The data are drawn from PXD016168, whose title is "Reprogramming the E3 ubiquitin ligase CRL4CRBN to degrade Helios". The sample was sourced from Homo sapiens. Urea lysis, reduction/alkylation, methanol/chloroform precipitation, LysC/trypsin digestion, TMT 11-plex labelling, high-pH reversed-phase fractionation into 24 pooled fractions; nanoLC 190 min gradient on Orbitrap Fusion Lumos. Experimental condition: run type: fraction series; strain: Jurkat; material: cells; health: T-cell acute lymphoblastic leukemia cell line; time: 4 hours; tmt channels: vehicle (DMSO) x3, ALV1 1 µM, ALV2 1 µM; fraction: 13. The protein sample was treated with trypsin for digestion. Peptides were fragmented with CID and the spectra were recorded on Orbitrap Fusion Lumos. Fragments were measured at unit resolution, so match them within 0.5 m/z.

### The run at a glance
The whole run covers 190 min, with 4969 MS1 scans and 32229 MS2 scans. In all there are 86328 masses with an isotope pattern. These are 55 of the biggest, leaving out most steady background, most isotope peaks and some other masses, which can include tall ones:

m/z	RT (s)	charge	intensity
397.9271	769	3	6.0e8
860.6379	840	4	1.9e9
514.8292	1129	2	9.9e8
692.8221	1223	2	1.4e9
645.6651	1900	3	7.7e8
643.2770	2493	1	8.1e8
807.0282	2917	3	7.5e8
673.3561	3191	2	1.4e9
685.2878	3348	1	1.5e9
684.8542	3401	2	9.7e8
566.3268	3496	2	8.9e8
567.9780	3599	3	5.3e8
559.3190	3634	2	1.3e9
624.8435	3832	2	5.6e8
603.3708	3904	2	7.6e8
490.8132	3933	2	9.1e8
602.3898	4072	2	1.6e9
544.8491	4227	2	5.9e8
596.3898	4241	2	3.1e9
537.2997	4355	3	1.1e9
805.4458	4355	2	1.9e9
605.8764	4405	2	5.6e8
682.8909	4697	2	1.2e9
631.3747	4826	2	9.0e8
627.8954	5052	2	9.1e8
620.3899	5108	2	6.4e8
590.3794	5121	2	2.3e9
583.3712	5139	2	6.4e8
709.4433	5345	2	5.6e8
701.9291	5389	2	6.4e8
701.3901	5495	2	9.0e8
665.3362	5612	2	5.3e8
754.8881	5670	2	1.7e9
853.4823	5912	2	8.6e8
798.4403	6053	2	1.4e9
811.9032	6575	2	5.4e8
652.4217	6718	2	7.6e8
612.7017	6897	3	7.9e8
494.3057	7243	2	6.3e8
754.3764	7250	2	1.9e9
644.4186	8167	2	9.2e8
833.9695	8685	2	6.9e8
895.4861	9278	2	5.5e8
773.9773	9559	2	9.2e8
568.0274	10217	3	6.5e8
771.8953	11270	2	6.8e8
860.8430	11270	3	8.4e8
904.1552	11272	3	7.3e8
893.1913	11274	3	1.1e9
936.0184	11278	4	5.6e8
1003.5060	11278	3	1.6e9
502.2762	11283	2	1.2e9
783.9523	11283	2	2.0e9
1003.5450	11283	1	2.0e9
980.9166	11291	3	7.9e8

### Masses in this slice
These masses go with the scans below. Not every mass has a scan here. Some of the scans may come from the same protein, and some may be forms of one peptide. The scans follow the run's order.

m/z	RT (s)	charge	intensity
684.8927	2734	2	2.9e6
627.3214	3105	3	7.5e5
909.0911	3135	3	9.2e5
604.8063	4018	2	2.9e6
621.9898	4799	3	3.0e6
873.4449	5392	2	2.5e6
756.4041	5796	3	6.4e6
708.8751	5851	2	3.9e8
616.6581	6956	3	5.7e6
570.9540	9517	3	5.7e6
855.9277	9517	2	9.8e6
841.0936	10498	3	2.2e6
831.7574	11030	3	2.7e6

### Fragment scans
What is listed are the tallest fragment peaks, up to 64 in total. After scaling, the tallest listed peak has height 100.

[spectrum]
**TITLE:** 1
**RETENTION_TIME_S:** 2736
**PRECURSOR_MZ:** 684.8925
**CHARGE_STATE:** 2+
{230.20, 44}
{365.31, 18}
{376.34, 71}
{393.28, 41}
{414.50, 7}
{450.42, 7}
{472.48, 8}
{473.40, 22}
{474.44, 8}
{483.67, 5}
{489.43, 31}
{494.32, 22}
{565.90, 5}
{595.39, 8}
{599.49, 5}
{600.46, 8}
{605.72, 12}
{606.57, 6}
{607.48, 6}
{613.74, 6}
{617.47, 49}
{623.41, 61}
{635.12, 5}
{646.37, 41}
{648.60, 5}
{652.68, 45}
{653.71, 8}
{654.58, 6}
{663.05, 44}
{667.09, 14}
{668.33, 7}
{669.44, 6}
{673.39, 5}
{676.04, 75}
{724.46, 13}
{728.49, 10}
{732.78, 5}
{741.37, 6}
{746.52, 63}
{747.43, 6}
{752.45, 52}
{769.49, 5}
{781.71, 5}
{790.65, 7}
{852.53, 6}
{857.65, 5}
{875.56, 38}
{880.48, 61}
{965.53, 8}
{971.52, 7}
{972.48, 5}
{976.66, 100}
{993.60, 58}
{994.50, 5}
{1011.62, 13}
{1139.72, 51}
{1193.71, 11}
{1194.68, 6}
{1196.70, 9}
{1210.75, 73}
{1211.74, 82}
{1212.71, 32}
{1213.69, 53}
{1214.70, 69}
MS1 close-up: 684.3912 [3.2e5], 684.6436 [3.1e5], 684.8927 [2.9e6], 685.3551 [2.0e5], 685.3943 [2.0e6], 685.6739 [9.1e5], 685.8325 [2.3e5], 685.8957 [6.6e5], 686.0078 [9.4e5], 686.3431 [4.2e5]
Putative IDs:
- [TMT6plex]-YTEEQIK[TMT6plex] - high, 99%
Assignments:
| m/z | ion |
|---|---|
| 376.34 | y1 |
| 489.43 | y2 |
| 617.47 | y3 |
| 746.52 | y4 |
| 875.56 | y5 |
| 976.66 | y6 |
| 393.28 | b1 |
| 494.32 | b2 |
| 623.41 | b3 |
| 752.45 | b4 |
| 880.48 | b5 |
| 993.60 | b6 |
| 472.48 | y2-NH3 |
| 599.49 | y3-H2O |
| 600.46 | y3-NH3 |
| 728.49 | y4-H2O |
| 857.65 | y5-H2O |
| 365.31 | a1 |
| 595.39 | a3 |
| 724.46 | a4 |
| 852.53 | a5 |
| 965.53 | a6 |
| 676.04 | prec-H2O²⁺ |
| 747.43 | y4 iso1 |
| 994.50 | b6 iso1 |

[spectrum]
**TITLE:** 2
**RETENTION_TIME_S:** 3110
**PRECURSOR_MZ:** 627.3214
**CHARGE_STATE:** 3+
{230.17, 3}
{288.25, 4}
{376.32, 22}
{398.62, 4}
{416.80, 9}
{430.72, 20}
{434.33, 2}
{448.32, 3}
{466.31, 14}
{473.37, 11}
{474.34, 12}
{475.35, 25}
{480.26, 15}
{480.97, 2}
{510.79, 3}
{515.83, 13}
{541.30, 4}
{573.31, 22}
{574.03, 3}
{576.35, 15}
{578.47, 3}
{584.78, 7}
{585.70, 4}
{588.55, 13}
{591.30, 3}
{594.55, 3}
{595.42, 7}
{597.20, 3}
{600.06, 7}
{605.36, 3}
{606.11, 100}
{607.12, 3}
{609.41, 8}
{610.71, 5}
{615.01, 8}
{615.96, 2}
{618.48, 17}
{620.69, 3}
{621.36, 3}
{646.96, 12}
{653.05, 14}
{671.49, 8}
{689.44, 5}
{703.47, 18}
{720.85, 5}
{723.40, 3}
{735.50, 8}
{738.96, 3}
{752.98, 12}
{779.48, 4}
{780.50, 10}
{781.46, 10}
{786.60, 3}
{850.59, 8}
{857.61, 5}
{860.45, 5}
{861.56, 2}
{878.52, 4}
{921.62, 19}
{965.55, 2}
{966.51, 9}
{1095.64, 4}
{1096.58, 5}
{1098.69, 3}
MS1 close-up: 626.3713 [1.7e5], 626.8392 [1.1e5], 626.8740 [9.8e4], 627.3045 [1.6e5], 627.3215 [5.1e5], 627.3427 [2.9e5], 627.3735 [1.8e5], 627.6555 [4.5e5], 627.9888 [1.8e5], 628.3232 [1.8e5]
Putative IDs:
- [TMT6plex]-AC[Carbamidomethyl]DM[Oxidation]HVADM[Oxidation]LVK[TMT6plex] - high, 99%
Assignments:
| m/z | ion |
|---|---|
| 376.32 | y1 |
| 475.35 | y2 |
| 588.55 | y3 |
| 735.50 | y4 |
| 850.59 | y5 |
| 921.62 | y6 |
| 510.79 | y7²⁺ |
| 653.05 | y9²⁺ |
| 474.34 | y10³⁺ |
| 576.35 | b3 |
| 723.40 | b4 |
| 860.45 | b5 |
| 430.72 | b5²⁺ |
| 480.26 | b6²⁺ |
| 515.83 | b7²⁺ |
| 573.31 | b8²⁺ |
| 646.96 | b9²⁺ |
| 703.47 | b10²⁺ |
| 752.98 | b11²⁺ |
| 861.56 | b5 iso1 |

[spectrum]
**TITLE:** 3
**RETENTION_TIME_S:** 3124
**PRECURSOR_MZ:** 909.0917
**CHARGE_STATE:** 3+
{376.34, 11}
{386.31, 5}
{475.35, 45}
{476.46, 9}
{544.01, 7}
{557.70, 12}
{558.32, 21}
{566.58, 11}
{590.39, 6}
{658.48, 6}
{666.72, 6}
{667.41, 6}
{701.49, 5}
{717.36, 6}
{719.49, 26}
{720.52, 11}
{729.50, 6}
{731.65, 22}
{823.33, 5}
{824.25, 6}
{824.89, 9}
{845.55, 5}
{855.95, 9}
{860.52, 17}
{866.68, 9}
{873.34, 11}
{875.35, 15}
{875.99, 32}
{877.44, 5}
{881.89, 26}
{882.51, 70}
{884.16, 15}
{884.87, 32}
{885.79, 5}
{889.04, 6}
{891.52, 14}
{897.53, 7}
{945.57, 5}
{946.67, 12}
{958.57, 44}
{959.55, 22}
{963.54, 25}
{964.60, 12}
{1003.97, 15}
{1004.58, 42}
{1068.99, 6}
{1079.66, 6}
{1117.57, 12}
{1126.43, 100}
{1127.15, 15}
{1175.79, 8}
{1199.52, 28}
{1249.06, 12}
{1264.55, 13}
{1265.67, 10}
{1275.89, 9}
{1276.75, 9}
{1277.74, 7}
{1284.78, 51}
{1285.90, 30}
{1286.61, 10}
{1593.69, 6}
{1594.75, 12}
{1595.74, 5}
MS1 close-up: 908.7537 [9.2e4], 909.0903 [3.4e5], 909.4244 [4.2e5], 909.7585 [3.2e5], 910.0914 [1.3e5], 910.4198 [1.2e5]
Putative IDs:
- [TMT6plex]-VGGGGTAGGDRW[Dioxidation]EGEDEDEDVK[TMT6plex] - fairly high, 90%
Assignments:
| m/z | ion |
|---|---|
| 376.34 | y1 |
| 475.35 | y2 |
| 590.39 | y3 |
| 719.49 | y4 |
| 963.54 | y6 |
| 1264.55 | y9 |
| 884.87 | y12²⁺ |
| 386.31 | b2 |
| 658.48 | b6 |
| 729.50 | b7 |
| 958.57 | b10 |
| 557.70 | b11²⁺ |
| 731.65 | b13²⁺ |
| 881.89 | b16²⁺ |
| 946.67 | b17²⁺ |
| 1003.97 | b18²⁺ |
| 1126.43 | b20²⁺ |
| 1175.79 | b21²⁺ |
| 945.57 | y6-H2O |
| 1593.69 | y11-H2O |
| 1594.75 | y11-NH3 |
| 476.46 | y2 iso1 |
| 720.52 | y4 iso1 |
| 959.55 | b10 iso1 |
| 964.60 | y6 iso1 |
| 1265.67 | y9 iso1 |
| 1595.74 | y11-NH3 iso1 |

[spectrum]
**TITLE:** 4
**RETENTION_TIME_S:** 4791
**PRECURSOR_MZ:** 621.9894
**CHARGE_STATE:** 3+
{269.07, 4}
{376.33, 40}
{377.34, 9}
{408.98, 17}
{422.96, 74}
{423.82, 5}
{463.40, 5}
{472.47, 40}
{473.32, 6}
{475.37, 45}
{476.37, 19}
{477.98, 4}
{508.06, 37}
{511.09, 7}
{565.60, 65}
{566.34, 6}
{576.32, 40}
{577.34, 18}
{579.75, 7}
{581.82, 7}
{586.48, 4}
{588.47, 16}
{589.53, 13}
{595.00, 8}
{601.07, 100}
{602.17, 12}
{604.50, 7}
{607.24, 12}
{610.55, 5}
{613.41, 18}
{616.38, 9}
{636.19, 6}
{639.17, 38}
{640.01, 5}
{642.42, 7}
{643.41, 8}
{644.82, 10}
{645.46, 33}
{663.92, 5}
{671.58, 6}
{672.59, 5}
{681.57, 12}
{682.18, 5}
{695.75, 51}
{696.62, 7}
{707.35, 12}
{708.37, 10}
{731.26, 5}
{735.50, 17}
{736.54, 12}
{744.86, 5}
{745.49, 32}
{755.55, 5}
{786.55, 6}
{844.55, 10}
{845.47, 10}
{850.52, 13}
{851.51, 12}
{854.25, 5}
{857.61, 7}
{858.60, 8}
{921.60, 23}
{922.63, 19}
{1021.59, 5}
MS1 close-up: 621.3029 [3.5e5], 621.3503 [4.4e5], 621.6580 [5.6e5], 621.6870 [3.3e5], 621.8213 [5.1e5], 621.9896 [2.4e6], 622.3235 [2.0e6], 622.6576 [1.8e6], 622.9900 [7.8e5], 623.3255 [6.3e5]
Compared with scan 2, the neutral mass is about 16.00 Da lighter. Recurring here: that scan's b3, y1, y2, y3, y4, y5 and y6. Moved by the same mass, divided by the ion's charge: scan 2's b4 to 707.35, b5²⁺ to 422.96, b6²⁺ to 472.47, b7²⁺ to 508.06, b8²⁺ to 565.60.
Putative IDs:
- [TMT6plex]-AC[Carbamidomethyl]DMHVADM[Oxidation]LVK[TMT6plex] - high, 99%
Assignments:
| m/z | ion |
|---|---|
| 376.33 | y1 |
| 475.37 | y2 |
| 588.47 | y3 |
| 735.50 | y4 |
| 850.52 | y5 |
| 921.60 | y6 |
| 644.82 | y9²⁺ |
| 576.32 | b3 |
| 707.35 | b4 |
| 422.96 | b5²⁺ |
| 472.47 | b6²⁺ |
| 508.06 | b7²⁺ |
| 565.60 | b8²⁺ |
| 639.17 | b9²⁺ |
| 695.75 | b10²⁺ |
| 744.86 | b11²⁺ |
| 616.38 | prec-H2O³⁺ |
| 377.34 | y1 iso1 |
| 476.37 | y2 iso1 |
| 577.34 | b3 iso1 |

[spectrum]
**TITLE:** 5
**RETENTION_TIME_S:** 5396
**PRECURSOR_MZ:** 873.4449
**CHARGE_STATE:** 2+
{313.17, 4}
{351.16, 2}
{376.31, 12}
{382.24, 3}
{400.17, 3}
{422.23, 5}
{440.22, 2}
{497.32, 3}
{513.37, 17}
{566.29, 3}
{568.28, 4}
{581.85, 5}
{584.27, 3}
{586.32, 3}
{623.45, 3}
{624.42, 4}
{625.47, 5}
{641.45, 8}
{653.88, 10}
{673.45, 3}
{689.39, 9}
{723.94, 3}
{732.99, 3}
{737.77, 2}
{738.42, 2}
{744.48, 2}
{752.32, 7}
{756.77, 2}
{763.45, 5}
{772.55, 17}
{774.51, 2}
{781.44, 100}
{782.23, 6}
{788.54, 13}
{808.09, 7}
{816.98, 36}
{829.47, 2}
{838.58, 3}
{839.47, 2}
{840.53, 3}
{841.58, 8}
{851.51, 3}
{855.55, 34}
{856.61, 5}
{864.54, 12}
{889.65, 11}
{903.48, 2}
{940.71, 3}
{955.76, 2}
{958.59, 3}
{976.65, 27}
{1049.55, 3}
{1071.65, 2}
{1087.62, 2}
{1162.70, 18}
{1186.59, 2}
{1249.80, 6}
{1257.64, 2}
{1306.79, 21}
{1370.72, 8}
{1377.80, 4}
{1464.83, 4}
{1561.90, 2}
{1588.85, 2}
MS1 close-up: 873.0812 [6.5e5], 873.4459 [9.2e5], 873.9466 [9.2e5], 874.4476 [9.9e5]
Putative IDs:
- [Acetyl]-AAPSAGSWSTFQHK[TMT6plex] - high, 99%
Assignments:
| m/z | ion |
|---|---|
| 376.31 | y1 |
| 513.37 | y2 |
| 641.45 | y3 |
| 788.54 | y4 |
| 889.65 | y5 |
| 976.65 | y6 |
| 1162.70 | y7 |
| 581.85 | y7²⁺ |
| 1249.80 | y8 |
| 625.47 | y8²⁺ |
| 1306.79 | y9 |
| 653.88 | y9²⁺ |
| 1377.80 | y10 |
| 689.39 | y10²⁺ |
| 1464.83 | y11 |
| 732.99 | y11²⁺ |
| 1561.90 | y12 |
| 781.44 | y12²⁺ |
| 816.98 | y13²⁺ |
| 440.22 | b5 |
| 497.32 | b6 |
| 584.27 | b7 |
| 1370.72 | b13 |
| 623.45 | y3-H2O |
| 624.42 | y3-NH3 |
| 723.94 | y11-H2O²⁺ |
| 772.55 | y12-H2O²⁺ |
| 351.16 | b4-H2O |
| 422.23 | b5-H2O |
| 566.29 | b7-H2O |
| 752.32 | b8-H2O |
| 1087.62 | b11-H2O |
| 829.47 | a9 |
| 864.54 | prec-H2O²⁺ |

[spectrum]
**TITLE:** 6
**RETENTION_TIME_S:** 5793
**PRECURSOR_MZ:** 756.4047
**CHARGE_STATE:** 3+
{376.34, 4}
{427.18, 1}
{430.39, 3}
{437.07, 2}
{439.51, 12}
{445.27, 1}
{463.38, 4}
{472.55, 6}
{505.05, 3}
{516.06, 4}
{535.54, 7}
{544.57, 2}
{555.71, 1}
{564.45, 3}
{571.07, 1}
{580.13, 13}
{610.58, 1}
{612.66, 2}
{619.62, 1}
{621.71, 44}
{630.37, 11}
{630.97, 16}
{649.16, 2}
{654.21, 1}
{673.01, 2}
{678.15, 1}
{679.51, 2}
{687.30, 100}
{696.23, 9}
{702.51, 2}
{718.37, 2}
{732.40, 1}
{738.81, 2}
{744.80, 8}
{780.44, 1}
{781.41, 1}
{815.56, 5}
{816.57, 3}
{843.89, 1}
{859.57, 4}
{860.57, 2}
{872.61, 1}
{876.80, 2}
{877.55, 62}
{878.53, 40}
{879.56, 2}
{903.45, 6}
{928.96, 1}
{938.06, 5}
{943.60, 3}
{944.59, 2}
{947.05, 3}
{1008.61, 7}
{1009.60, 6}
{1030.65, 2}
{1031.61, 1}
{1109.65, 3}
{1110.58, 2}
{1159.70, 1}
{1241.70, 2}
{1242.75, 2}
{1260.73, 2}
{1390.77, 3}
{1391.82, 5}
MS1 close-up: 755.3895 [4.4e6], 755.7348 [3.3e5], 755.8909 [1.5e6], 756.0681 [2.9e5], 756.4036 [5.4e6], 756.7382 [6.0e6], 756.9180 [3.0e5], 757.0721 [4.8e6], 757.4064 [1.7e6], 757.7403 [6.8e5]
Putative IDs:
- [TMT6plex]-GTGSGLIGASGATMPTDTSK[TMT6plex] - high, 99%
Assignments:
| m/z | ion |
|---|---|
| 376.34 | y1 |
| 463.38 | y2 |
| 564.45 | y3 |
| 679.51 | y4 |
| 877.55 | y6 |
| 439.51 | y6²⁺ |
| 1008.61 | y7 |
| 505.05 | y7²⁺ |
| 1109.65 | y8 |
| 702.51 | b6 |
| 815.56 | b7 |
| 943.60 | b9 |
| 1030.65 | b10 |
| 516.06 | b10²⁺ |
| 580.13 | b12²⁺ |
| 630.37 | b13²⁺ |
| 1390.77 | b14 |
| 696.23 | b14²⁺ |
| 744.80 | b15²⁺ |
| 535.54 | b11-H2O²⁺ |
| 621.71 | b13-H2O²⁺ |
| 687.30 | b14-H2O²⁺ |
| 816.57 | b7 iso1 |
| 878.53 | y6 iso1 |
| 944.59 | b9 iso1 |
| 1031.61 | b10 iso1 |
| 1110.58 | y8 iso1 |

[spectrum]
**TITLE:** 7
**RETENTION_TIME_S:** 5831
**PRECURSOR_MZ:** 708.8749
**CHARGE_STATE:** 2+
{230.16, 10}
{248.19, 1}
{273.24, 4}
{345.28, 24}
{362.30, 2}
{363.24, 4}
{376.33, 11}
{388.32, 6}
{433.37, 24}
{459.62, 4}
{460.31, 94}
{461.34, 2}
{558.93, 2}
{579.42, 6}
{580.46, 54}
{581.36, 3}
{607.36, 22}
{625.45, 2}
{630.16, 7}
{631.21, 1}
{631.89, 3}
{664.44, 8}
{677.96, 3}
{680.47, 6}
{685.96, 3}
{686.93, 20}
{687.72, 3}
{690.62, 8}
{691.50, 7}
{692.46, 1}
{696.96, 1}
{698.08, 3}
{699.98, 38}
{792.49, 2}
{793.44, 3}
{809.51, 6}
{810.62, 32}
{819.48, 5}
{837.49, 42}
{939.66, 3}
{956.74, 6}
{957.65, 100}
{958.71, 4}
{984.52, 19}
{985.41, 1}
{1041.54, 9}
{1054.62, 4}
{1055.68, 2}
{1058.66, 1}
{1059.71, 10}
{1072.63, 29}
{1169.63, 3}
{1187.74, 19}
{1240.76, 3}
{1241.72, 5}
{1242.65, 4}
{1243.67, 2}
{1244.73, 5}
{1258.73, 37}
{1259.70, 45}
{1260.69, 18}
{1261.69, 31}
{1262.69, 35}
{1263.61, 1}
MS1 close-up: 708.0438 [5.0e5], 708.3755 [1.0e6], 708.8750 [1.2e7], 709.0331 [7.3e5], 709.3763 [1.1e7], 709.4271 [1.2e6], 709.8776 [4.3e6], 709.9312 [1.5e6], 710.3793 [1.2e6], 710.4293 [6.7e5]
Putative IDs:
- [TMT6plex]-DDFTEFGK[TMT6plex] - high, 99%
Assignments:
| m/z | ion |
|---|---|
| 376.33 | y1 |
| 433.37 | y2 |
| 580.46 | y3 |
| 810.62 | y5 |
| 957.65 | y6 |
| 1072.63 | y7 |
| 345.28 | b1 |
| 460.31 | b2 |
| 607.36 | b3 |
| 837.49 | b5 |
| 984.52 | b6 |
| 1041.54 | b7 |
| 792.49 | y5-H2O |
| 793.44 | y5-NH3 |
| 939.66 | y6-H2O |
| 1054.62 | y7-H2O |
| 819.48 | b5-H2O |
| 579.42 | a3 |
| 680.47 | a4 |
| 809.51 | a5 |
| 699.98 | prec-H2O²⁺ |
| 461.34 | b2 iso1 |
| 581.36 | y3 iso1 |
| 958.71 | y6 iso1 |
| 985.41 | b6 iso1 |

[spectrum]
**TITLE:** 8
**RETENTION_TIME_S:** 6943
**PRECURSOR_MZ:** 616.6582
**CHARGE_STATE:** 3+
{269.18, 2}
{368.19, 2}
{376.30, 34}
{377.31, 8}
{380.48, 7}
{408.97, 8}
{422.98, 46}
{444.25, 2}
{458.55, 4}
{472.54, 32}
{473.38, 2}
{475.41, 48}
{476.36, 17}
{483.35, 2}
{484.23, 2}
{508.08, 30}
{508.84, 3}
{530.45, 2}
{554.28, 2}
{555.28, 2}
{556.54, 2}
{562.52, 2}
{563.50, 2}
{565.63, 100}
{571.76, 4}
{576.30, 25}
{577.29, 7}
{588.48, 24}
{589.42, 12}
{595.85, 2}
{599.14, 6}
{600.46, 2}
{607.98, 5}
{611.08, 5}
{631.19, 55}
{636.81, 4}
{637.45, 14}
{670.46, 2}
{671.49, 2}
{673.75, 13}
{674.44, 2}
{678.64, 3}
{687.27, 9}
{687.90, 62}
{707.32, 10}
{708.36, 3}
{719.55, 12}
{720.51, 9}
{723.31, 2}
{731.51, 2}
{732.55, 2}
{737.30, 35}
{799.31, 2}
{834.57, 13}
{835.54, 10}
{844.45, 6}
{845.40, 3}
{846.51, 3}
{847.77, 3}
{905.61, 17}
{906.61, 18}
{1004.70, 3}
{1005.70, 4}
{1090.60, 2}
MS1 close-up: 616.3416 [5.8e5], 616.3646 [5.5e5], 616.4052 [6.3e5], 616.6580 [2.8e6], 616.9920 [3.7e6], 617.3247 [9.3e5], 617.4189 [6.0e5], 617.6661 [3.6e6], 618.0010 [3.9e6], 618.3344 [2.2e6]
Relative to scan 4, the neutral mass is about 15.99 Da lighter. The peaks in common include that scan's b4, b5²⁺, b6²⁺, b7²⁺, b8²⁺, y1, y2 and y3. Shifted by that mass, divided by the ion's charge: that scan's b9²⁺ to 631.19, b10²⁺ to 687.27, b11²⁺ to 737.30, y4 to 719.55, y5 to 834.57.
Putative IDs:
- [TMT6plex]-AC[Carbamidomethyl]DMHVADMLVK[TMT6plex] - high, 99%
Assignments:
| m/z | ion |
|---|---|
| 376.30 | y1 |
| 475.41 | y2 |
| 588.48 | y3 |
| 719.55 | y4 |
| 834.57 | y5 |
| 905.61 | y6 |
| 1004.70 | y7 |
| 636.81 | y9²⁺ |
| 576.30 | b3 |
| 707.32 | b4 |
| 844.45 | b5 |
| 422.98 | b5²⁺ |
| 472.54 | b6²⁺ |
| 508.08 | b7²⁺ |
| 565.63 | b8²⁺ |
| 631.19 | b9²⁺ |
| 687.27 | b10²⁺ |
| 737.30 | b11²⁺ |
| 377.31 | y1 iso1 |
| 476.36 | y2 iso1 |
| 577.29 | b3 iso1 |
| 708.36 | b4 iso1 |
| 845.40 | b5 iso1 |

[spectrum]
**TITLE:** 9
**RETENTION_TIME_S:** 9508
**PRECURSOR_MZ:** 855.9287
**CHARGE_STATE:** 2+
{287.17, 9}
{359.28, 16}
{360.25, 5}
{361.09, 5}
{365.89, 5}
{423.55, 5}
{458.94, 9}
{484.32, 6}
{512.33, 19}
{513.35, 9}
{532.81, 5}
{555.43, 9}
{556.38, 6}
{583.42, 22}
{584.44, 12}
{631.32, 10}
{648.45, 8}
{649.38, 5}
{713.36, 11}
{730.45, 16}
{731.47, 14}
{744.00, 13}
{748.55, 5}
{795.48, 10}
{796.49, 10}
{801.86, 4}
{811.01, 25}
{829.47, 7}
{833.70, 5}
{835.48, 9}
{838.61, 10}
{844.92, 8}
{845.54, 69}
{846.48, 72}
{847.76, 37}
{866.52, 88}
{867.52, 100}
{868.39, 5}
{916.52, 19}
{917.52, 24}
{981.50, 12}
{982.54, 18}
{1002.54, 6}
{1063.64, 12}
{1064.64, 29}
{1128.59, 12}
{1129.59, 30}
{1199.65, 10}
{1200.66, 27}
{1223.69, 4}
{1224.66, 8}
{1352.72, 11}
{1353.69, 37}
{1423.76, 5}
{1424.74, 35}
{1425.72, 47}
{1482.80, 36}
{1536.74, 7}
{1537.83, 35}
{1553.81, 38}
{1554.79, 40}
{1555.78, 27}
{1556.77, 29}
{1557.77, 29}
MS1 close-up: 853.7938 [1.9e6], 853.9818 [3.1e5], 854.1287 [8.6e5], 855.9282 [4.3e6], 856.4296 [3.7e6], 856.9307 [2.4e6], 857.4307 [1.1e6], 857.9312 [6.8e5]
Putative IDs:
- [TMT6plex]-GPQAFDAFC[Carbamidomethyl]EALR - high, 99%
Assignments:
| m/z | ion |
|---|---|
| 359.28 | y3 |
| 648.45 | y5 |
| 795.48 | y6 |
| 866.52 | y7 |
| 981.50 | y8 |
| 1128.59 | y9 |
| 1199.65 | y10 |
| 1424.74 | y12 |
| 287.17 | b1 |
| 512.33 | b3 |
| 583.42 | b4 |
| 730.45 | b5 |
| 845.54 | b6 |
| 916.52 | b7 |
| 1063.64 | b8 |
| 1223.69 | b9 |
| 1352.72 | b10 |
| 1423.76 | b11 |
| 1536.74 | b12 |
| 631.32 | y5-NH3 |
| 484.32 | a3 |
| 555.43 | a4 |
| 846.48 | prec-H2O²⁺ |
| 360.25 | y3 iso1 |
| 513.35 | b3 iso1 |

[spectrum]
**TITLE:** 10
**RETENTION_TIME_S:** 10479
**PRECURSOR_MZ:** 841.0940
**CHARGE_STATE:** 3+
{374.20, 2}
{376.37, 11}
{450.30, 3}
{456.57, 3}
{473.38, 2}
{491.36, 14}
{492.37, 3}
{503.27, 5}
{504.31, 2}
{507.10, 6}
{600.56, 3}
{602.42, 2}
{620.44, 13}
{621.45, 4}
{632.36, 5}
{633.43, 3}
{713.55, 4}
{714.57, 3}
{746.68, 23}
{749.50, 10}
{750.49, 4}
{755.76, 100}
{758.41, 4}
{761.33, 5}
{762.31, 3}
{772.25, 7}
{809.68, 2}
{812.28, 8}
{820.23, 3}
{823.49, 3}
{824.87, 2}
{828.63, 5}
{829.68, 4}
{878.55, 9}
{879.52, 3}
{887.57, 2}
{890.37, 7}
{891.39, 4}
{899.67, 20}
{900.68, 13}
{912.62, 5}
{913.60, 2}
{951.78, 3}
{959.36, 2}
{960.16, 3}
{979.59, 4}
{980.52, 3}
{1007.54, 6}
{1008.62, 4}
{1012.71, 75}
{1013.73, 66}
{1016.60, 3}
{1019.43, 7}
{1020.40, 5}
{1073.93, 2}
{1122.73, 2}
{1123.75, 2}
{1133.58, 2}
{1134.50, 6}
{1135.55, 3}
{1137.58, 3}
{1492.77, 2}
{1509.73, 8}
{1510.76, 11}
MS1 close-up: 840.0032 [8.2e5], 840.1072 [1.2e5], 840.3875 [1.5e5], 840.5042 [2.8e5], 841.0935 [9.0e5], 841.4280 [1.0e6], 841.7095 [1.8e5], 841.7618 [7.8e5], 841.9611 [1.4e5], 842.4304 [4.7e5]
Putative IDs:
- [TMT6plex]-ILGSLDALPM[Oxidation]EEEEEEDK[TMT6plex] - high, 99%
Assignments:
| m/z | ion |
|---|---|
| 376.37 | y1 |
| 491.36 | y2 |
| 620.44 | y3 |
| 749.50 | y4 |
| 878.55 | y5 |
| 1007.54 | y6 |
| 1509.73 | y10 |
| 755.76 | y10²⁺ |
| 812.28 | y11²⁺ |
| 456.57 | b2 |
| 600.56 | b4 |
| 713.55 | b5 |
| 828.63 | b6 |
| 899.67 | b7 |
| 1012.71 | b8 |
| 473.38 | y2-H2O |
| 602.42 | y3-H2O |
| 746.68 | y10-H2O²⁺ |
| 492.37 | y2 iso1 |
| 621.45 | y3 iso1 |
| 750.49 | y4 iso1 |
| 879.52 | y5 iso1 |
| 900.68 | b7 iso1 |
| 1008.62 | y6 iso1 |

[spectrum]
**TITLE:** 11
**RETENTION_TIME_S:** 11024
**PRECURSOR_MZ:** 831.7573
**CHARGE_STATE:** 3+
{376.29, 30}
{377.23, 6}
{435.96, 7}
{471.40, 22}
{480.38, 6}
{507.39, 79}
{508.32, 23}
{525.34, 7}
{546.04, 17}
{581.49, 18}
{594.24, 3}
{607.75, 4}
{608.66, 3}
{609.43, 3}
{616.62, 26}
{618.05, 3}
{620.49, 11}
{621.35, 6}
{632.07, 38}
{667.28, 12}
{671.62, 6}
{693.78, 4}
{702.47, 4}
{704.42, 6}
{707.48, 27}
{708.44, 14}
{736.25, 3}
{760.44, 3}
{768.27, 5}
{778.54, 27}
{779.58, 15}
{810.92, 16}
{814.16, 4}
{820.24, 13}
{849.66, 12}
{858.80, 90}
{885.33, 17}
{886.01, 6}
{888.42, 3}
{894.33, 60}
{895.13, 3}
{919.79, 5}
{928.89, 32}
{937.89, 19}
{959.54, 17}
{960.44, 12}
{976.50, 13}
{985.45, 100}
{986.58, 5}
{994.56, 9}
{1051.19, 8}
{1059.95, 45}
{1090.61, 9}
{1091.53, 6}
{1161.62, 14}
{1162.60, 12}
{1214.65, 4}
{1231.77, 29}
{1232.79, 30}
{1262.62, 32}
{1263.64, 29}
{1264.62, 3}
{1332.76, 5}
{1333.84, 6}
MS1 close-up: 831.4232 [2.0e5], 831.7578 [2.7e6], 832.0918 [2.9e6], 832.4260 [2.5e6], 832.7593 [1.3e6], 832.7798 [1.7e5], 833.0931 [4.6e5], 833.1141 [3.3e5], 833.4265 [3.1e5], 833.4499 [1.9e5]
Putative IDs:
- [TMT6plex]-EAC[Carbamidomethyl]GGPSAMATPENLASLMK[TMT6plex] - high, 99%
Assignments:
| m/z | ion |
|---|---|
| 376.29 | y1 |
| 507.39 | y2 |
| 620.49 | y3 |
| 707.48 | y4 |
| 778.54 | y5 |
| 1231.77 | y9 |
| 616.62 | y9²⁺ |
| 1332.76 | y10 |
| 667.28 | y10²⁺ |
| 702.47 | y11²⁺ |
| 768.27 | y12²⁺ |
| 704.42 | b5 |
| 888.42 | b7 |
| 959.54 | b8 |
| 1090.61 | b9 |
| 546.04 | b9²⁺ |
| 1161.62 | b10 |
| 581.49 | b10²⁺ |
| 1262.62 | b11 |
| 632.07 | b11²⁺ |
| 858.80 | b15²⁺ |
| 894.33 | b16²⁺ |
| 937.89 | b17²⁺ |
| 1059.95 | b19²⁺ |
| 760.44 | y5-H2O |
| 1214.65 | y9-NH3 |
| 849.66 | b15-H2O²⁺ |
| 377.23 | y1 iso1 |
| 508.32 | y2 iso1 |
| 621.35 | y3 iso1 |
| 708.44 | y4 iso1 |
| 779.58 | y5 iso1 |
| 960.44 | b8 iso1 |
| 1091.53 | b9 iso1 |
| 1162.60 | b10 iso1 |
| 1263.64 | b11 iso1 |

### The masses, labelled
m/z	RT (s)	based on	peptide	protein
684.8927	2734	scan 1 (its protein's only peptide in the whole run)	[TMT6plex]-YTEEQIK[TMT6plex]	ZHX1 (rests on one peptide)
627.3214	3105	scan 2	[TMT6plex]-AC[Carbamidomethyl]DM[Oxidation]HVADM[Oxidation]LVK[TMT6plex]	CASP2
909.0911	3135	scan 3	[TMT6plex]-VGGGGTAGGDRW[Dioxidation]EGEDEDEDVK[TMT6plex]	EIF3J
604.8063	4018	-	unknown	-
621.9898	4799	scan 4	[TMT6plex]-AC[Carbamidomethyl]DMHVADM[Oxidation]LVK[TMT6plex]	CASP2
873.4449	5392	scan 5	[Acetyl]-AAPSAGSWSTFQHK[TMT6plex]	CASP2
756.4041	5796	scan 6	[TMT6plex]-GTGSGLIGASGATMPTDTSK[TMT6plex]	CBX2
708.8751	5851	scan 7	[TMT6plex]-DDFTEFGK[TMT6plex]	EIF3J
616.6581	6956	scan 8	[TMT6plex]-AC[Carbamidomethyl]DMHVADMLVK[TMT6plex]	CASP2
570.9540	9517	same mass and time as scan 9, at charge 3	[TMT6plex]-GPQAFDAFC[Carbamidomethyl]EALR	CASP2
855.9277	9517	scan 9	[TMT6plex]-GPQAFDAFC[Carbamidomethyl]EALR	CASP2
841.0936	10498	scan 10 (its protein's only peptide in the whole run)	[TMT6plex]-ILGSLDALPM[Oxidation]EEEEEEDK[TMT6plex]	CDCA7 (rests on one peptide)
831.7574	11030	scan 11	[TMT6plex]-EAC[Carbamidomethyl]GGPSAMATPENLASLMK[TMT6plex]	CBX2

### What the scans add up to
- Scans 2, 4, 5, 8 and 9: 3 peptides of Caspase-2 (CASP2, P42575). These scans cover residues 2-15, 95-107 and 398-409 of its 452 residues.
- Scans 3 and 7: 2 peptides of Eukaryotic translation initiation factor 3 subunit J (EIF3J, O75822). These scans cover residues 28-49 and 154-161 of its 258 residues.
- Scans 6 and 11: 2 peptides of Chromobox protein homolog 2 (CBX2, Q14781). These scans cover residues 220-239 and 391-410 of its 532 residues.